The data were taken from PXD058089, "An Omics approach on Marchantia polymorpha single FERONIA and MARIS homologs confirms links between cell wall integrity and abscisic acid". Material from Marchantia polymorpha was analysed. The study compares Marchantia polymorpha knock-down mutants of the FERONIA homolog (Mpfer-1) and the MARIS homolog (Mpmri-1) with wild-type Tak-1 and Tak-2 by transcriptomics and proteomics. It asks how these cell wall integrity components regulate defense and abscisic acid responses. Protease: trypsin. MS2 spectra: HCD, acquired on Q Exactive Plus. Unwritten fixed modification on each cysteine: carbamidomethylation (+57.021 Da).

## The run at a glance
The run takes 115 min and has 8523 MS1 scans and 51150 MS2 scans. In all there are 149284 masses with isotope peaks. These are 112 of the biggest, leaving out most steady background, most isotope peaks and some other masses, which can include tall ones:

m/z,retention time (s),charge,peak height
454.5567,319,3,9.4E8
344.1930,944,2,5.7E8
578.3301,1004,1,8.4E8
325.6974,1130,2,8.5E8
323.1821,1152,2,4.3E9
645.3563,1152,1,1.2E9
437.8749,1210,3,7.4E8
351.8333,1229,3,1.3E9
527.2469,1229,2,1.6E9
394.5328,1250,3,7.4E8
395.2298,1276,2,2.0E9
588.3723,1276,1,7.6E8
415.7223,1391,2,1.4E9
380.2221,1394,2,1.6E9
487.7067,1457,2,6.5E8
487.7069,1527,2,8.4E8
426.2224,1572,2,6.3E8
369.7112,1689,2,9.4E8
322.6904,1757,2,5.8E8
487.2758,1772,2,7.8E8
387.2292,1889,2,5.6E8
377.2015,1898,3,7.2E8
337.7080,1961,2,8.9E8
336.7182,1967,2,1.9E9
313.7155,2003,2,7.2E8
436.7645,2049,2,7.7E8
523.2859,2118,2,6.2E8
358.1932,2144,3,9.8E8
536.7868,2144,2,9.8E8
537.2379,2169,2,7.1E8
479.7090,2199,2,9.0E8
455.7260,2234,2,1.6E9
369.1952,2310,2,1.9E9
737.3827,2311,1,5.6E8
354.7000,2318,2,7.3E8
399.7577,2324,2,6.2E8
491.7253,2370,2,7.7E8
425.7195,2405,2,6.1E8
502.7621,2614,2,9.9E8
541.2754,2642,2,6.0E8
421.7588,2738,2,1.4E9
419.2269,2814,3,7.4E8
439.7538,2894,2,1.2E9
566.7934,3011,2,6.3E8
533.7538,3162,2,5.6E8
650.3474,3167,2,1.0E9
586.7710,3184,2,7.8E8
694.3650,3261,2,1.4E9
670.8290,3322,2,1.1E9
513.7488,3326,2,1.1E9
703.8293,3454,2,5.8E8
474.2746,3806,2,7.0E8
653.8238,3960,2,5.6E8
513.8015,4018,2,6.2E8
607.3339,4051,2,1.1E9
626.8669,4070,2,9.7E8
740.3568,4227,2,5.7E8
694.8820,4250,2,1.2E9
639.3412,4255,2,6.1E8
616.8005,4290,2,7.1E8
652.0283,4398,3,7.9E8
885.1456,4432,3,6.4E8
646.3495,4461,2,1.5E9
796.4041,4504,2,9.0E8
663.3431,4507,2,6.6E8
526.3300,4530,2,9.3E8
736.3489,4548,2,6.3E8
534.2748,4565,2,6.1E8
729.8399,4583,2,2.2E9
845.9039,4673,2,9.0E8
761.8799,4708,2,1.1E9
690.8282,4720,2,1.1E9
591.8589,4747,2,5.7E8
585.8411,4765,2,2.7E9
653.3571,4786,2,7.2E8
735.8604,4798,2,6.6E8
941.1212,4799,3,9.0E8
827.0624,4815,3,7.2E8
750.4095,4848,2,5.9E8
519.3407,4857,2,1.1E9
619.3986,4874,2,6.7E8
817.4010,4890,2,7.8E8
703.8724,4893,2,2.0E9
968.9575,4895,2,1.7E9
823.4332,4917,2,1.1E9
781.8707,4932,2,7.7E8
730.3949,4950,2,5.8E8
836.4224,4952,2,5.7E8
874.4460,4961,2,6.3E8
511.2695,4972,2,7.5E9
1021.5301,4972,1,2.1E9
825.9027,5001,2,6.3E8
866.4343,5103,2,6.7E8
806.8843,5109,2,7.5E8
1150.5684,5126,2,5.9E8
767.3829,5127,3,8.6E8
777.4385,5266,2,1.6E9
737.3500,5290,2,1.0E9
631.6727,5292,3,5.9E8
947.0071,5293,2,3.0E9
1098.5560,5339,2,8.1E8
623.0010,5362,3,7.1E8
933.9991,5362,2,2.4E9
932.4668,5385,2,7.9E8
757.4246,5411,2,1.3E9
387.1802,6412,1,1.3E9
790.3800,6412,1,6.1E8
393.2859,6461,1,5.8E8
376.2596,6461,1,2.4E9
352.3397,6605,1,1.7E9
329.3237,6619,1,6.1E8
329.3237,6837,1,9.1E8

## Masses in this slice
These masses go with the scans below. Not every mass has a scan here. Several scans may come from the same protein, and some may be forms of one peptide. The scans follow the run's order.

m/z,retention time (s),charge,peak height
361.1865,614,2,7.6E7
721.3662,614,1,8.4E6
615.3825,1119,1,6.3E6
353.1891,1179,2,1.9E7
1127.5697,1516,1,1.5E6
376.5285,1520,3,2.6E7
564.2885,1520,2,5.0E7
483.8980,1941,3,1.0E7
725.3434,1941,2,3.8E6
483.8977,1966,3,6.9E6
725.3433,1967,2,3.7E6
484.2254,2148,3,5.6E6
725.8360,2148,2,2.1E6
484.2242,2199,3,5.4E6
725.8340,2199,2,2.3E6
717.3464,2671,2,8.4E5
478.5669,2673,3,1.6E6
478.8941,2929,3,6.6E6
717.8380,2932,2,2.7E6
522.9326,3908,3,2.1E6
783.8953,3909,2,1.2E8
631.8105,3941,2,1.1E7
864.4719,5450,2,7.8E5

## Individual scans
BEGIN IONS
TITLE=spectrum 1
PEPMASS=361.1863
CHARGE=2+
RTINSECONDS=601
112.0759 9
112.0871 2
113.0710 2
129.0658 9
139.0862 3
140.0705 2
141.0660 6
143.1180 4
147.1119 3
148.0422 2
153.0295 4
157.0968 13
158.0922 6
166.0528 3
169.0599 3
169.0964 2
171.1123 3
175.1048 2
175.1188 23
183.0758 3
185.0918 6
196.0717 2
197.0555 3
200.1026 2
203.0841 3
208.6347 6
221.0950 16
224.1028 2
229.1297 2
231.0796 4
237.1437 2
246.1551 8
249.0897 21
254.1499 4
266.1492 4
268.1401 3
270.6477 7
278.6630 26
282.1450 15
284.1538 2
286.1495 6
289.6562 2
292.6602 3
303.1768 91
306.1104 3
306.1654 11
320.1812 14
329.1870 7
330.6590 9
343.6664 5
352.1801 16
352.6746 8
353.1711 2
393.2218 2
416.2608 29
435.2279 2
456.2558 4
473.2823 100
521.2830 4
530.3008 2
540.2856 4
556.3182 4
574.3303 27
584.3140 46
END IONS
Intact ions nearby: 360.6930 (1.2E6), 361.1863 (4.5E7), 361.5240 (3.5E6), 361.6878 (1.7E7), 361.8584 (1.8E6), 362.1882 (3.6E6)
Explained peaks: [(175.1188, "y1 +R"), (246.1551, "y2 +A"), (303.1768, "y3 +G"), (416.2608, "y4 +L"), (208.6347, "y4^2"), (473.2823, "y5 +G"), (237.1437, "y5^2"), (574.3303, "y6 +T"), (249.0897, "b2 +M(ox)T"), (306.1104, "b3 +G"), (158.0922, "y1-17"), (229.1297, "y2-17"), (286.1495, "y3-17"), (456.2558, "y5-17"), (556.3182, "y6-18"), (278.6630, "y6-18^2"), (185.0918, "b2-64"), (231.0796, "b2-18"), (221.0950, "a2"), (329.1870, "precursor-64^2"), (352.1801, "precursor-18^2"), (352.6746, "precursor-17^2"), (129.0658, "int GA"), (143.1180, "int GL-28"), (171.1123, "int GL"), (112.0871, "immonium R-17")]
ID: M(ox)TGLGAR
Match confidence: high

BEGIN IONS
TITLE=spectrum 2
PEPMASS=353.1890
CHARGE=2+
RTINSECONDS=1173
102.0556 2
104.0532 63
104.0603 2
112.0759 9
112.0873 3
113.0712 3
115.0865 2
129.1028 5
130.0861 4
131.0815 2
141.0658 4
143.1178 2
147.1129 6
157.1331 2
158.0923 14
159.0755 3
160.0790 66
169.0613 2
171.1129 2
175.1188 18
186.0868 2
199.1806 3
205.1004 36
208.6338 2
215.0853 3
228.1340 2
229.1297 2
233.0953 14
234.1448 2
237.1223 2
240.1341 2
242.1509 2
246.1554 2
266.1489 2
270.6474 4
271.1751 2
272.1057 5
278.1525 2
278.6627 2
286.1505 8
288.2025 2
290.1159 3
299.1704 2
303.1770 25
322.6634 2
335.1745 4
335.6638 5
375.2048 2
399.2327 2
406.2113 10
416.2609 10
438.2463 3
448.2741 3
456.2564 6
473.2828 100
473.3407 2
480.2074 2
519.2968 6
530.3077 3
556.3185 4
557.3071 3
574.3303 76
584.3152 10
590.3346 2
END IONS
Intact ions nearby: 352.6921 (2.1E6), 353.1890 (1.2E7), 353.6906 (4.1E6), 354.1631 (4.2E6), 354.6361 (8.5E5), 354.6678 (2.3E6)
Compared with scan 1, this peptide measures about 15.99 Da lighter. Recurring here: that scan's y1, y2, y3, y4, y4^2, y5 and y6. Shifted by that mass: that scan's b2 to 233.0953, b3 to 290.1159.
Explained peaks: [(175.1188, "y1 +R"), (246.1554, "y2 +A"), (303.1770, "y3 +G"), (416.2609, "y4 +L"), (208.6338, "y4^2"), (473.2828, "y5 +G"), (574.3303, "y6 +T"), (233.0953, "b2 +MT"), (290.1159, "b3 +G"), (158.0923, "y1-17"), (229.1297, "y2-17"), (286.1505, "y3-17"), (399.2327, "y4-17"), (456.2564, "y5-17"), (556.3185, "y6-18"), (557.3071, "y6-17"), (278.6627, "y6-18^2"), (215.0853, "b2-18"), (272.1057, "b3-18"), (205.1004, "a2"), (131.0815, "int TG-28"), (141.0658, "int TG-18"), (143.1178, "int GL-28"), (159.0755, "int TG"), (171.1129, "int GL"), (228.1340, "int GLG"), (242.1509, "int LGA"), (299.1704, "int GLGA"), (104.0532, "immonium M"), (112.0873, "immonium R-17")]
ID: MTGLGAR
Match confidence: high

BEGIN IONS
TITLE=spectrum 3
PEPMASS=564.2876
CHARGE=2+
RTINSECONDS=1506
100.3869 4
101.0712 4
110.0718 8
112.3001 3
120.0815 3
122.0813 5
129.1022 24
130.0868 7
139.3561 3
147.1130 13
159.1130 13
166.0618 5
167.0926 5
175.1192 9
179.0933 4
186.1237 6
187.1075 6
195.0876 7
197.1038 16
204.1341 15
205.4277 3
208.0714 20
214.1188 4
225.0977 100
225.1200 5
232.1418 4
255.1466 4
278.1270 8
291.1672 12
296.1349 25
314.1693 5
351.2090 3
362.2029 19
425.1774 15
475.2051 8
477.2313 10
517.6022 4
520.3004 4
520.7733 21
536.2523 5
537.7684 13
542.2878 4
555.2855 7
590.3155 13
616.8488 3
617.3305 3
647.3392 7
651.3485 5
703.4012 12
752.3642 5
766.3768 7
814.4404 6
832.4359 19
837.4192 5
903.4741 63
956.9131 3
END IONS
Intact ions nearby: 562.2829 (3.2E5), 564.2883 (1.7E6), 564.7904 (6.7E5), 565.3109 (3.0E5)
Explained peaks: [(147.1130, "y1 +K"), (204.1341, "y2 +G"), (291.1672, "y3 +S"), (362.2029, "y4 +A"), (477.2313, "y5 +D"), (590.3155, "y6 +L"), (703.4012, "y7 +I"), (832.4359, "y8 +E"), (903.4741, "y9 +A"), (520.7733, "y10^2 +H"), (225.0977, "b2 +SH"), (296.1349, "b3 +A"), (425.1774, "b4 +E"), (651.3485, "b6 +IL"), (766.3768, "b7 +D"), (837.4192, "b8 +A"), (129.1022, "y1-18"), (130.0868, "y1-17"), (186.1237, "y2-18"), (187.1075, "y2-17"), (814.4404, "y8-18"), (278.1270, "b3-18"), (197.1038, "a2"), (555.2855, "precursor-18^2"), (314.1693, "int AEI"), (110.0718, "immonium H")]
ID: SHAEILDASGK
Match confidence: high

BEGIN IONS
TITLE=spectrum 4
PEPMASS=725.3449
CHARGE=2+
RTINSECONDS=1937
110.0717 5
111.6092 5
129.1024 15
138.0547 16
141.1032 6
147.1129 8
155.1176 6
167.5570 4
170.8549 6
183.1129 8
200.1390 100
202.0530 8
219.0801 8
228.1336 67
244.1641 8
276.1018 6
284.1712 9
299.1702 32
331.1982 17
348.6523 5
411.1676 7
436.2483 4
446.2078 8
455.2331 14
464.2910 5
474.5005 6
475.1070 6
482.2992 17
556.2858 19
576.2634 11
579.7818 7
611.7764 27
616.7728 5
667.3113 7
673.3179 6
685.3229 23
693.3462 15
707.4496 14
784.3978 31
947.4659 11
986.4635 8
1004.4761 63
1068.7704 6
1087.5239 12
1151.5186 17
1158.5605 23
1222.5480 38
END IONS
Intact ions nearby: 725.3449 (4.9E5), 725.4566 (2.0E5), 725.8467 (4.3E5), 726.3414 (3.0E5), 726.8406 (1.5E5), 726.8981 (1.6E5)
Explained peaks: [(147.1129, "y1 +K"), (284.1712, "y2 +H"), (455.2331, "y4 +GN"), (556.2858, "y5 +T"), (685.3229, "y6 +E"), (784.3978, "y7 +V"), (947.4659, "y8 +Y"), (1004.4761, "y9 +G"), (1151.5186, "y10 +M(ox)"), (576.2634, "y10^2"), (1222.5480, "y11 +A"), (611.7764, "y11^2"), (228.1336, "b2 +NI"), (299.1702, "b3 +A"), (446.2078, "b4 +M(ox)"), (129.1024, "y1-18"), (667.3113, "y6-18"), (986.4635, "y9-18"), (579.7818, "y11-64^2"), (200.1390, "a2"), (693.3462, "precursor-64^2"), (219.0801, "int AM(ox)"), (276.1018, "int AM(ox)G"), (110.0717, "immonium H")]
ID: NIAM(ox)GYVETGNHK
Match confidence: high

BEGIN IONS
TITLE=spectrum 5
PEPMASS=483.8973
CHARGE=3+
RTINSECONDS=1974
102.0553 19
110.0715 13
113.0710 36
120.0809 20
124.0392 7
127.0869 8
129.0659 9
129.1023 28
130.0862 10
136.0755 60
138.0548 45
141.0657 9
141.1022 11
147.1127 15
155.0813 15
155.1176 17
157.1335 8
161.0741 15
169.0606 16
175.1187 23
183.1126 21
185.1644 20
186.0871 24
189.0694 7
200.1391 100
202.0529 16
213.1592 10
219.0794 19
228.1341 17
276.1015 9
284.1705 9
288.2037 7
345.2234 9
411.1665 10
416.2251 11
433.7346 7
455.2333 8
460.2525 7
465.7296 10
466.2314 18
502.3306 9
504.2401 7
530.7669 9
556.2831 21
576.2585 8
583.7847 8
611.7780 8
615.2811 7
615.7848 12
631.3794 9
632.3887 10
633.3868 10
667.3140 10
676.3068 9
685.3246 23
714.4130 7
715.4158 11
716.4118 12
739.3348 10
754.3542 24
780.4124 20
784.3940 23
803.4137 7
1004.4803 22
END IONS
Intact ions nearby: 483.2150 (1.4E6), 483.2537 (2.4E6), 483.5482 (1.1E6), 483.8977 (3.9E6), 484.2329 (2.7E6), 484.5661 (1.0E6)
The same neutral mass as scan 4, at another charge. Recurring here: scan 4's y2, y4, y5, y6, y7, y9, y10^2 and y11^2.
Explained peaks: [(147.1127, "y1 +K"), (284.1705, "y2 +H"), (455.2333, "y4 +GN"), (556.2831, "y5 +T"), (685.3246, "y6 +E"), (784.3940, "y7 +V"), (1004.4803, "y9 +GY"), (576.2585, "y10^2 +M(ox)"), (611.7780, "y11^2 +A"), (228.1341, "b2 +NI"), (129.1023, "y1-18"), (130.0862, "y1-17"), (667.3140, "y6-18"), (200.1391, "a2"), (276.1015, "int AM(ox)G"), (102.0553, "immonium E"), (110.0715, "immonium H"), (136.0755, "immonium Y")]
ID: NIAM(ox)GYVETGNHK
Match confidence: high

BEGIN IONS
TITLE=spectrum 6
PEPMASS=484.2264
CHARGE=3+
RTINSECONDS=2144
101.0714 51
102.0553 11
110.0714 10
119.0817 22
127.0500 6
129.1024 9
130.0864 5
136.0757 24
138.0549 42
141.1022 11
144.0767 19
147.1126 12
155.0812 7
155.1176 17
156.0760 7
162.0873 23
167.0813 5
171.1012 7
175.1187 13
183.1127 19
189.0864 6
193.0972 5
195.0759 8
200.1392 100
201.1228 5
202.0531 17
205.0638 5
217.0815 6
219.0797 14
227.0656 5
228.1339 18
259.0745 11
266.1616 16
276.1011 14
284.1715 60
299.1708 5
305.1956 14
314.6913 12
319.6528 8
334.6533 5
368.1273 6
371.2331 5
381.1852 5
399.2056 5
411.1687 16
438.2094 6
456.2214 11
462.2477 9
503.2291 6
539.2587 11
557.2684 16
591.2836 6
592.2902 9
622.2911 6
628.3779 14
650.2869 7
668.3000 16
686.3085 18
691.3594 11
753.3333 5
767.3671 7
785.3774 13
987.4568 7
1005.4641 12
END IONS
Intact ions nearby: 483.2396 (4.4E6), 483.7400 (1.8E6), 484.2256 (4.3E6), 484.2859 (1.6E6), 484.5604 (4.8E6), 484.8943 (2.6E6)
Relative to scan 4, this peptide measures about 0.98 Da heavier. Shared peaks include that scan's b2, b3, y1 and y2. Moved by the same mass: that scan's y4 to 456.2214, y5 to 557.2684, y6 to 686.3085, y7 to 785.3774, y9 to 1005.4641.
Explained peaks: [(147.1126, "y1 +K"), (284.1715, "y2 +H"), (456.2214, "y4 +GN(deam)"), (557.2684, "y5 +T"), (686.3085, "y6 +E"), (785.3774, "y7 +V"), (1005.4641, "y9 +GY"), (228.1339, "b2 +NI"), (299.1708, "b3 +A"), (503.2291, "b5 +M(ox)G"), (129.1024, "y1-18"), (130.0864, "y1-17"), (266.1616, "y2-18"), (381.1852, "y3-18"), (438.2094, "y4-18"), (539.2587, "y5-18"), (668.3000, "y6-18"), (334.6533, "y6-18^2"), (767.3671, "y7-18"), (987.4568, "y9-18"), (200.1392, "a2"), (205.0638, "int M(ox)G"), (219.0797, "int AM(ox)"), (276.1011, "int AM(ox)G"), (368.1273, "int M(ox)GY"), (102.0553, "immonium E"), (110.0714, "immonium H"), (136.0757, "immonium Y")]
ID: NIAM(ox)GYVETGN(deam)HK
Match confidence: high

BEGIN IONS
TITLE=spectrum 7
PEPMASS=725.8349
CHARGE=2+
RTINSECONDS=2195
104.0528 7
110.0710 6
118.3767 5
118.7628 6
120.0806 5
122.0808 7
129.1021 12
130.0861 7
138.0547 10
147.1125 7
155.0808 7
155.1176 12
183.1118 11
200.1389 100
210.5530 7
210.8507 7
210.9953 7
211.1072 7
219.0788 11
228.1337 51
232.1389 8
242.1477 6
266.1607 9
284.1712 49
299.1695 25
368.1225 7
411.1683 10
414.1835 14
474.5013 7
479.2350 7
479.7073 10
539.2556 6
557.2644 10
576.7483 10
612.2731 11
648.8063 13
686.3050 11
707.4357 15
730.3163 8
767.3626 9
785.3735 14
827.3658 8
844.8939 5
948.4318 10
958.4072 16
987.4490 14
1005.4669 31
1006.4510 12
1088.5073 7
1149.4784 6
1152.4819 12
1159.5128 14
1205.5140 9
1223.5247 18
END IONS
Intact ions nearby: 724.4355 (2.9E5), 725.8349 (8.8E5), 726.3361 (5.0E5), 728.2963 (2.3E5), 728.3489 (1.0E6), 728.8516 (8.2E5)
Same neutral mass as scan 6, in a different charge state. The peaks in common include that scan's b2, b3, y1, y2, y5, y6, y7 and y9.
Explained peaks: [(147.1125, "y1 +K"), (284.1712, "y2 +H"), (557.2644, "y5 +TGN(deam)"), (686.3050, "y6 +E"), (785.3735, "y7 +V"), (948.4318, "y8 +Y"), (1005.4669, "y9 +G"), (1152.4819, "y10 +M(ox)"), (576.7483, "y10^2"), (1223.5247, "y11 +A"), (612.2731, "y11^2"), (228.1337, "b2 +NI"), (299.1695, "b3 +A"), (129.1021, "y1-18"), (130.0861, "y1-17"), (266.1607, "y2-18"), (539.2556, "y5-18"), (767.3626, "y7-18"), (987.4490, "y9-18"), (1205.5140, "y11-18"), (211.1072, "b2-17"), (1149.4784, "b11-18"), (200.1389, "a2"), (219.0788, "int AM(ox)"), (368.1225, "int M(ox)GY"), (104.0528, "immonium M"), (110.0710, "immonium H")]
ID: NIAM(ox)GYVETGN(deam)HK
Match confidence: high

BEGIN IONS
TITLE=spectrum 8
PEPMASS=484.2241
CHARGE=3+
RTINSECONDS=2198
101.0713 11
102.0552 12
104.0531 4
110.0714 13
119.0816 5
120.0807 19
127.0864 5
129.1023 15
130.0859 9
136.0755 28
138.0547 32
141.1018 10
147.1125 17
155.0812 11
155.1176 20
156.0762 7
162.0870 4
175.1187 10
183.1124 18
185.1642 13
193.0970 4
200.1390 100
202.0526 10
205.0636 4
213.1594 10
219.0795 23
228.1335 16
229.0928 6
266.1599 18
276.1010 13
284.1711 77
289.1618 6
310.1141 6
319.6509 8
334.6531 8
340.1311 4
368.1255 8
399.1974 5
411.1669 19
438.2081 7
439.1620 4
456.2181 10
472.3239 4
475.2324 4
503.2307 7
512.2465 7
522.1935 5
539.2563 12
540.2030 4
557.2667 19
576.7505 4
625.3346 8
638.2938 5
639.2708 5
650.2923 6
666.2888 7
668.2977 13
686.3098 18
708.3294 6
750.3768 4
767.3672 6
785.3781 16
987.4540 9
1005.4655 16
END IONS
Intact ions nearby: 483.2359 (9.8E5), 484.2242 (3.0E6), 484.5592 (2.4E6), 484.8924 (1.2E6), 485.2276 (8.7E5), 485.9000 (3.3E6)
Same neutral mass as scan 7, in a different charge state and at about the same time. Recurring here: that scan's b2, y1, y2, y5, y6, y7, y9 and y10^2.
Explained peaks: [(147.1125, "y1 +K"), (284.1711, "y2 +H"), (399.1974, "y3 +N(deam)"), (456.2181, "y4 +G"), (557.2667, "y5 +T"), (686.3098, "y6 +E"), (785.3781, "y7 +V"), (1005.4655, "y9 +GY"), (576.7505, "y10^2 +M(ox)"), (228.1335, "b2 +NI"), (503.2307, "b5 +AM(ox)G"), (666.2888, "b6 +Y"), (129.1023, "y1-18"), (130.0859, "y1-17"), (266.1599, "y2-18"), (438.2081, "y4-18"), (539.2563, "y5-18"), (668.2977, "y6-18"), (334.6531, "y6-18^2"), (767.3672, "y7-18"), (987.4540, "y9-18"), (200.1390, "a2"), (475.2324, "a5"), (638.2938, "a6"), (205.0636, "int M(ox)G"), (219.0795, "int AM(ox)"), (276.1010, "int AM(ox)G"), (310.1141, "int GN(deam)H"), (368.1255, "int M(ox)GY"), (439.1620, "int AM(ox)GY"), (102.0552, "immonium E"), (104.0531, "immonium M"), (110.0714, "immonium H"), (136.0755, "immonium Y")]
ID: NIAM(ox)GYVETGN(deam)HK
Match confidence: high

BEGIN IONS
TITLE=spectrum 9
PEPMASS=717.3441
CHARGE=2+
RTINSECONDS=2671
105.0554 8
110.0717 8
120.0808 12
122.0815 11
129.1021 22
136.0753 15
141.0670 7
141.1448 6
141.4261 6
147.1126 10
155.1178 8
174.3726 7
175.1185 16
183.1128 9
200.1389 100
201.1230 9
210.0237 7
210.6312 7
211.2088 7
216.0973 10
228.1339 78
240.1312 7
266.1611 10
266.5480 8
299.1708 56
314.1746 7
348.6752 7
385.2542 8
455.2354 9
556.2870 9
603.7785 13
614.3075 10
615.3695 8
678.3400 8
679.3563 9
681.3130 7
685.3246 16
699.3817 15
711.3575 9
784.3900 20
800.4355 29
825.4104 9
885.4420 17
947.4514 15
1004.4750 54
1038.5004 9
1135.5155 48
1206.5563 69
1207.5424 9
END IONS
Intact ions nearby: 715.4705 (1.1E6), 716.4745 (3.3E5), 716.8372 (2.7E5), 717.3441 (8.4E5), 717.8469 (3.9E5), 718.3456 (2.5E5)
Against scan 5, this peptide measures about 16.00 Da lighter. Shared peaks include scan 5's b2, y1, y4, y5, y6, y7 and y9. Moved by the same mass, divided by the ion's charge: scan 5's y11^2 to 603.7785.
Explained peaks: [(147.1126, "y1 +K"), (455.2354, "y4 +GNH"), (556.2870, "y5 +T"), (685.3246, "y6 +E"), (784.3900, "y7 +V"), (947.4514, "y8 +Y"), (1004.4750, "y9 +G"), (1135.5155, "y10 +M"), (1206.5563, "y11 +A"), (603.7785, "y11^2"), (228.1339, "b2 +NI"), (299.1708, "b3 +A"), (129.1021, "y1-18"), (266.1611, "y2-18"), (200.1389, "a2"), (110.0717, "immonium H"), (136.0753, "immonium Y")]
ID: NIAMGYVETGNHK
Match confidence: high

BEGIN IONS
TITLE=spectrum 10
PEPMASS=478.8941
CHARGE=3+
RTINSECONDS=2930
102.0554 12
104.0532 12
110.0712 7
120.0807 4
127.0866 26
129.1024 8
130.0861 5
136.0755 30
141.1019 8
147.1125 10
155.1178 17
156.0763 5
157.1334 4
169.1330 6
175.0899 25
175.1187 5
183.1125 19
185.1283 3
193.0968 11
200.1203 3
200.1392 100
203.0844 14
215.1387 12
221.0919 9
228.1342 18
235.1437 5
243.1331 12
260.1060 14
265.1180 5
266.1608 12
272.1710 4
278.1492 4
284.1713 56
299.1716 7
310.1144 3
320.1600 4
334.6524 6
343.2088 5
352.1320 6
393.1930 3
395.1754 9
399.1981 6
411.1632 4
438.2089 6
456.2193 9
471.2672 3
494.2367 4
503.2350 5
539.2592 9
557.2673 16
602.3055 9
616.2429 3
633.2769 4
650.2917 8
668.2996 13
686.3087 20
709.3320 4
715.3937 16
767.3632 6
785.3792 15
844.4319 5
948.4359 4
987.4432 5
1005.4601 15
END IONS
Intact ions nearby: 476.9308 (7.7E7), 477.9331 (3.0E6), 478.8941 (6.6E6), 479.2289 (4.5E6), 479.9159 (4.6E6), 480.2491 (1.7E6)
Compared with scan 9, the neutral mass is about 0.99 Da heavier. The peaks in common include that scan's b2, b3 and y1. Shifted by that mass: that scan's y4 to 456.2193, y5 to 557.2673, y6 to 686.3087, y7 to 785.3792, y8 to 948.4359.
Explained peaks: [(147.1125, "y1 +K"), (284.1713, "y2 +H"), (399.1981, "y3 +N(deam)"), (456.2193, "y4 +G"), (557.2673, "y5 +T"), (686.3087, "y6 +E"), (785.3792, "y7 +V"), (393.1930, "y7^2"), (948.4359, "y8 +Y"), (1005.4601, "y9 +G"), (503.2350, "y9^2"), (228.1342, "b2 +NI"), (299.1716, "b3 +A"), (650.2917, "b6 +MGY"), (129.1024, "y1-18"), (130.0861, "y1-17"), (266.1608, "y2-18"), (438.2089, "y4-18"), (539.2592, "y5-18"), (668.2996, "y6-18"), (334.6524, "y6-18^2"), (767.3632, "y7-18"), (987.4432, "y9-18"), (200.1392, "a2"), (157.1334, "int IA-28"), (175.0899, "int AM-28"), (185.1283, "int IA"), (193.0968, "int GY-28"), (203.0844, "int AM"), (221.0919, "int GY"), (260.1060, "int AMG"), (310.1144, "int GN(deam)H"), (320.1600, "int GYV"), (352.1320, "int MGY"), (411.1632, "int TGN(deam)H"), (102.0554, "immonium E"), (104.0532, "immonium M"), (110.0712, "immonium H"), (136.0755, "immonium Y")]
ID: NIAMGYVETGN(deam)HK
Match confidence: high

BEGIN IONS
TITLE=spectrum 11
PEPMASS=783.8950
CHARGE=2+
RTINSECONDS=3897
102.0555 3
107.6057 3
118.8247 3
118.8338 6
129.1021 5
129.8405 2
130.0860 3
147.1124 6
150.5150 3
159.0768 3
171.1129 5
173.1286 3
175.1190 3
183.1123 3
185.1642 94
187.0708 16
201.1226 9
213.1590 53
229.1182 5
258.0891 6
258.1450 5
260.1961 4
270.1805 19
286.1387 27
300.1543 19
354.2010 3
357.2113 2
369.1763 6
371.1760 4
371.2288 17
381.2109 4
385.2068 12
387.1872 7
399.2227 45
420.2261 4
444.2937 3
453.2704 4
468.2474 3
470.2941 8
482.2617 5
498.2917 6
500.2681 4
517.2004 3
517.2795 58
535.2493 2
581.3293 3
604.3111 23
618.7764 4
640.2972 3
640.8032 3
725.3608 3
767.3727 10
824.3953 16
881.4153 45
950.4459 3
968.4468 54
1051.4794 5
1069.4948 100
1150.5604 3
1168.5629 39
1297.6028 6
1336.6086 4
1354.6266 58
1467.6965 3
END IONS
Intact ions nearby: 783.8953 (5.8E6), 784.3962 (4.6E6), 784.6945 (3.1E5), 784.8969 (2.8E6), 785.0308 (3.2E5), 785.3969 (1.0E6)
Explained peaks: [(147.1124, "y1 +K"), (260.1961, "y2 +L"), (420.2261, "y3 +C"), (517.2795, "y4 +P"), (604.3111, "y5 +S"), (767.3727, "y6 +Y"), (824.3953, "y7 +G"), (881.4153, "y8 +G"), (968.4468, "y9 +S"), (1069.4948, "y10 +T"), (535.2493, "y10^2"), (1168.5629, "y11 +V"), (1297.6028, "y12 +E"), (1354.6266, "y13 +G"), (213.1590, "b2 +VI"), (270.1805, "b3 +G"), (399.2227, "b4 +E"), (498.2917, "b5 +V"), (129.1021, "y1-18"), (130.0860, "y1-17"), (950.4459, "y9-18"), (1051.4794, "y10-18"), (1150.5604, "y11-18"), (640.2972, "y12-18^2"), (1336.6086, "y13-18"), (381.2109, "b4-18"), (581.3293, "b6-18"), (185.1642, "a2"), (371.2288, "a4"), (470.2941, "a5"), (159.0768, "int GE-28"), (171.1129, "int IG"), (173.1286, "int VT-28"), (183.1123, "int VT-18"), (187.0708, "int GE"), (201.1226, "int VT"), (229.1182, "int EV"), (258.0891, "int PC"), (286.1387, "int GEV"), (300.1543, "int IGE"), (371.1760, "int PCL"), (387.1872, "int GEVT"), (102.0555, "immonium E"), (640.8032, "y12-18^2+i")]
ID: VIGEVTSGGYSPCLK
Match confidence: high

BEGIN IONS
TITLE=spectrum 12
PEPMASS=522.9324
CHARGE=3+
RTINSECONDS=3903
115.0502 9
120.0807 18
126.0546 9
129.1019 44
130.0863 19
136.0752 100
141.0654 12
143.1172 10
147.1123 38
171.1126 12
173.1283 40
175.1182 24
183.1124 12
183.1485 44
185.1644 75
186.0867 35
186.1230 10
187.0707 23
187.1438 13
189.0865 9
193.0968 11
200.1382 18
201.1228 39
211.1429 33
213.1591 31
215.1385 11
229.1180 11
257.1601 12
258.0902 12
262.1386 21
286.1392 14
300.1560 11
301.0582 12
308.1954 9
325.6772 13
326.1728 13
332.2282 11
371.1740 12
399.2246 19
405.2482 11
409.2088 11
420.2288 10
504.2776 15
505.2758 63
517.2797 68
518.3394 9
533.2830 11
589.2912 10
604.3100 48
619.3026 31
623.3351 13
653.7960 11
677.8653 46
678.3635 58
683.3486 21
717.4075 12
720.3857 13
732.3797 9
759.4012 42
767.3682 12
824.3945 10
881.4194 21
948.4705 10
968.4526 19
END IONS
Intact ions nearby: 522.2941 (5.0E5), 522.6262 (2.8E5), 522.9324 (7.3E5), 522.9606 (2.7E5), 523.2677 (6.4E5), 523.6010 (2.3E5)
Same neutral mass as scan 11, in a different charge state and at about the same time. Shared peaks include that scan's y1, y3, y4, y5, y6, y7, y8 and y9.
Explained peaks: [(147.1123, "y1 +K"), (420.2288, "y3 +CL"), (517.2797, "y4 +P"), (604.3100, "y5 +S"), (767.3682, "y6 +Y"), (824.3945, "y7 +G"), (881.4194, "y8 +G"), (968.4526, "y9 +S"), (213.1591, "b2 +VI"), (399.2246, "b4 +GE"), (129.1019, "y1-18"), (130.0863, "y1-17"), (185.1644, "a2"), (286.1392, "int GEV"), (300.1560, "int IGE"), (371.1740, "int PCL"), (136.0752, "immonium Y")]
ID: VIGEVTSGGYSPCLK
Match confidence: high

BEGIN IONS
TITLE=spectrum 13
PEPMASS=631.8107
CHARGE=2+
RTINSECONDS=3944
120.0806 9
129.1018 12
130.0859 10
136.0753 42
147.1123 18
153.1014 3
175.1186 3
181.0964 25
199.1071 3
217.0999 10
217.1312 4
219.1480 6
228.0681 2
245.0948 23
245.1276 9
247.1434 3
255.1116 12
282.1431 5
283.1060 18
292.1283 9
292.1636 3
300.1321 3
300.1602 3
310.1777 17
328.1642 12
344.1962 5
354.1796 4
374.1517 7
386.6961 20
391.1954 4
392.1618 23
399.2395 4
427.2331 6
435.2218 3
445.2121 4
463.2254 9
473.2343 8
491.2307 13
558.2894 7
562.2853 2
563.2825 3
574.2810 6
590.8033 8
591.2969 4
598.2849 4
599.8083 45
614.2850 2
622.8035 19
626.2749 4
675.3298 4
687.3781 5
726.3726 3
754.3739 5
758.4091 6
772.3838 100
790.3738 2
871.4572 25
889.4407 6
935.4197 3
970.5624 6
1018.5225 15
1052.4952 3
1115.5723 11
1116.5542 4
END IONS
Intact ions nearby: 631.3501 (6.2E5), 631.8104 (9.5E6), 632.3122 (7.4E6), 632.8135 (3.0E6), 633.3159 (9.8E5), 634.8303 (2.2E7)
Explained peaks: [(147.1123, "y1 +K"), (310.1777, "y2 +Y"), (473.2343, "y3 +Y"), (574.2810, "y4 +T"), (675.3298, "y5 +T"), (772.3838, "y6 +P"), (386.6961, "y6^2"), (871.4572, "y7 +V"), (1018.5225, "y8 +F"), (1115.5723, "y9 +P"), (558.2894, "y9^2"), (245.0948, "b2 +M(ox)P"), (392.1618, "b3 +F"), (491.2307, "b4 +V"), (790.3738, "b7 +PTT"), (129.1018, "y1-18"), (130.0859, "y1-17"), (292.1636, "y2-18"), (754.3739, "y6-18"), (181.0964, "b2-64"), (328.1642, "b3-64"), (374.1517, "b3-18"), (427.2331, "b4-64"), (889.4407, "b8-64"), (935.4197, "b8-18"), (217.0999, "a2"), (599.8083, "precursor-64^2"), (622.8035, "precursor-18^2"), (199.1071, "int PT"), (217.1312, "int PF-28"), (219.1480, "int FV-28"), (245.1276, "int PF"), (247.1434, "int FV"), (344.1962, "int PFV"), (626.2749, "int PTTYY"), (120.0806, "immonium F"), (136.0753, "immonium Y")]
ID: M(ox)PFVPTTYYK
Match confidence: high

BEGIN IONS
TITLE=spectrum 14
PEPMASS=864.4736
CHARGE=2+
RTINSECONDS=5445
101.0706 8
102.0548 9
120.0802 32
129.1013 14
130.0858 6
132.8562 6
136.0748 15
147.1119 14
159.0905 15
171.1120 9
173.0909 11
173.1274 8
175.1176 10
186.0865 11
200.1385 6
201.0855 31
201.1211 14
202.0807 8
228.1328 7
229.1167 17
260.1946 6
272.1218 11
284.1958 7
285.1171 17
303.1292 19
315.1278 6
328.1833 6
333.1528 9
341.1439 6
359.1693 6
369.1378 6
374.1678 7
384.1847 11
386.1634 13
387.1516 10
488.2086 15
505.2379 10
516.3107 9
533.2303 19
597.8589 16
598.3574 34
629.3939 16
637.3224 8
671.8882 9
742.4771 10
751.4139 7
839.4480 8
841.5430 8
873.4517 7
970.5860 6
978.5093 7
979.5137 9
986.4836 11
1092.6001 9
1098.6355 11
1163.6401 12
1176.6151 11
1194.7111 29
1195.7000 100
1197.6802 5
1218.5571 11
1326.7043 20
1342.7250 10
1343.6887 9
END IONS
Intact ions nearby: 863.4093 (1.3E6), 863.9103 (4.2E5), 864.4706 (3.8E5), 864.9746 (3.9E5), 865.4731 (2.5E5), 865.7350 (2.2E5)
Explained peaks: [(147.1119, "y1 +K"), (260.1946, "y2 +L"), (516.3107, "y4 +QQ"), (629.3939, "y5 +L"), (742.4771, "y6 +I"), (841.5430, "y7 +V"), (970.5860, "y8 +Q(deam)"), (1098.6355, "y10 +GA"), (1195.7000, "y11 +P"), (598.3574, "y11^2"), (671.8882, "y12^2 +F"), (201.0855, "b2 +AE"), (272.1218, "b3 +A"), (386.1634, "b4 +N"), (533.2303, "b5 +F"), (129.1013, "y1-18"), (130.0858, "y1-17"), (369.1378, "b4-17"), (173.0909, "a2"), (505.2379, "a5"), (186.0865, "int AN"), (201.1211, "int Q(deam)V-28"), (229.1167, "int Q(deam)V"), (315.1278, "int EAN"), (333.1528, "int ANF"), (359.1693, "int NFP"), (101.0706, "immonium Q"), (102.0548, "immonium E"), (120.0802, "immonium F")]
ID: AEANFPGAQ(deam)VILQQLK
Match confidence: high

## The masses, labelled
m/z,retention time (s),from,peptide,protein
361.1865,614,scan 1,M(ox)TGLGAR,"Aminomethyltransferase, mitochondrial (A0A176WBQ4)"
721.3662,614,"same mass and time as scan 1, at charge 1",M(ox)TGLGAR,"Aminomethyltransferase, mitochondrial (A0A176WBQ4)"
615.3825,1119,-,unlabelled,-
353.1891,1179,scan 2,MTGLGAR,"Aminomethyltransferase, mitochondrial (A0A176WBQ4)"
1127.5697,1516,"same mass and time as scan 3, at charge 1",SHAEILDASGK,"Aminomethyltransferase, mitochondrial (A0A176WBQ4)"
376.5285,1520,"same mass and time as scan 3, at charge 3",SHAEILDASGK,"Aminomethyltransferase, mitochondrial (A0A176WBQ4)"
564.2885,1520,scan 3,SHAEILDASGK,"Aminomethyltransferase, mitochondrial (A0A176WBQ4)"
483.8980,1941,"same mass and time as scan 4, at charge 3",NIAM(ox)GYVETGNHK,"Aminomethyltransferase, mitochondrial (A0A176WBQ4)"
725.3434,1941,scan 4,NIAM(ox)GYVETGNHK,"Aminomethyltransferase, mitochondrial (A0A176WBQ4)"
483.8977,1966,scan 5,NIAM(ox)GYVETGNHK,"Aminomethyltransferase, mitochondrial (A0A176WBQ4)"
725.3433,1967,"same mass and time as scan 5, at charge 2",NIAM(ox)GYVETGNHK,"Aminomethyltransferase, mitochondrial (A0A176WBQ4)"
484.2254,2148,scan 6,NIAM(ox)GYVETGN(deam)HK,"Aminomethyltransferase, mitochondrial (A0A176WBQ4)"
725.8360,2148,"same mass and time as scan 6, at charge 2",NIAM(ox)GYVETGN(deam)HK,"Aminomethyltransferase, mitochondrial (A0A176WBQ4)"
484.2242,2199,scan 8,NIAM(ox)GYVETGN(deam)HK,"Aminomethyltransferase, mitochondrial (A0A176WBQ4)"
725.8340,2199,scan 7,NIAM(ox)GYVETGN(deam)HK,"Aminomethyltransferase, mitochondrial (A0A176WBQ4)"
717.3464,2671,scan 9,NIAMGYVETGNHK,"Aminomethyltransferase, mitochondrial (A0A176WBQ4)"
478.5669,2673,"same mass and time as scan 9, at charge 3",NIAMGYVETGNHK,"Aminomethyltransferase, mitochondrial (A0A176WBQ4)"
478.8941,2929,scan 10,NIAMGYVETGN(deam)HK,"Aminomethyltransferase, mitochondrial (A0A176WBQ4)"
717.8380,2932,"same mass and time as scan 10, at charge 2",NIAMGYVETGN(deam)HK,"Aminomethyltransferase, mitochondrial (A0A176WBQ4)"
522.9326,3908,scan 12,VIGEVTSGGYSPCLK,"Aminomethyltransferase, mitochondrial (A0A176WBQ4)"
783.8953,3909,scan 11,VIGEVTSGGYSPCLK,"Aminomethyltransferase, mitochondrial (A0A176WBQ4)"
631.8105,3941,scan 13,M(ox)PFVPTTYYK,"Aminomethyltransferase, mitochondrial (A0A176WBQ4)"
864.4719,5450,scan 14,AEANFPGAQ(deam)VILQQLK,"Aminomethyltransferase, mitochondrial (A0A176WBQ4)"

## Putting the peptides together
- Scans 1, 2, 3, 4, 5, 6, 7, 8, 9, 10, 11, 12, 13 and 14: 6 peptides of Aminomethyltransferase, mitochondrial (AXG93_1474s1190, A0A176WBQ4). These scans cover residues 687-693, 730-745, 764-789, 791-803 and 824-833 of its 835 residues.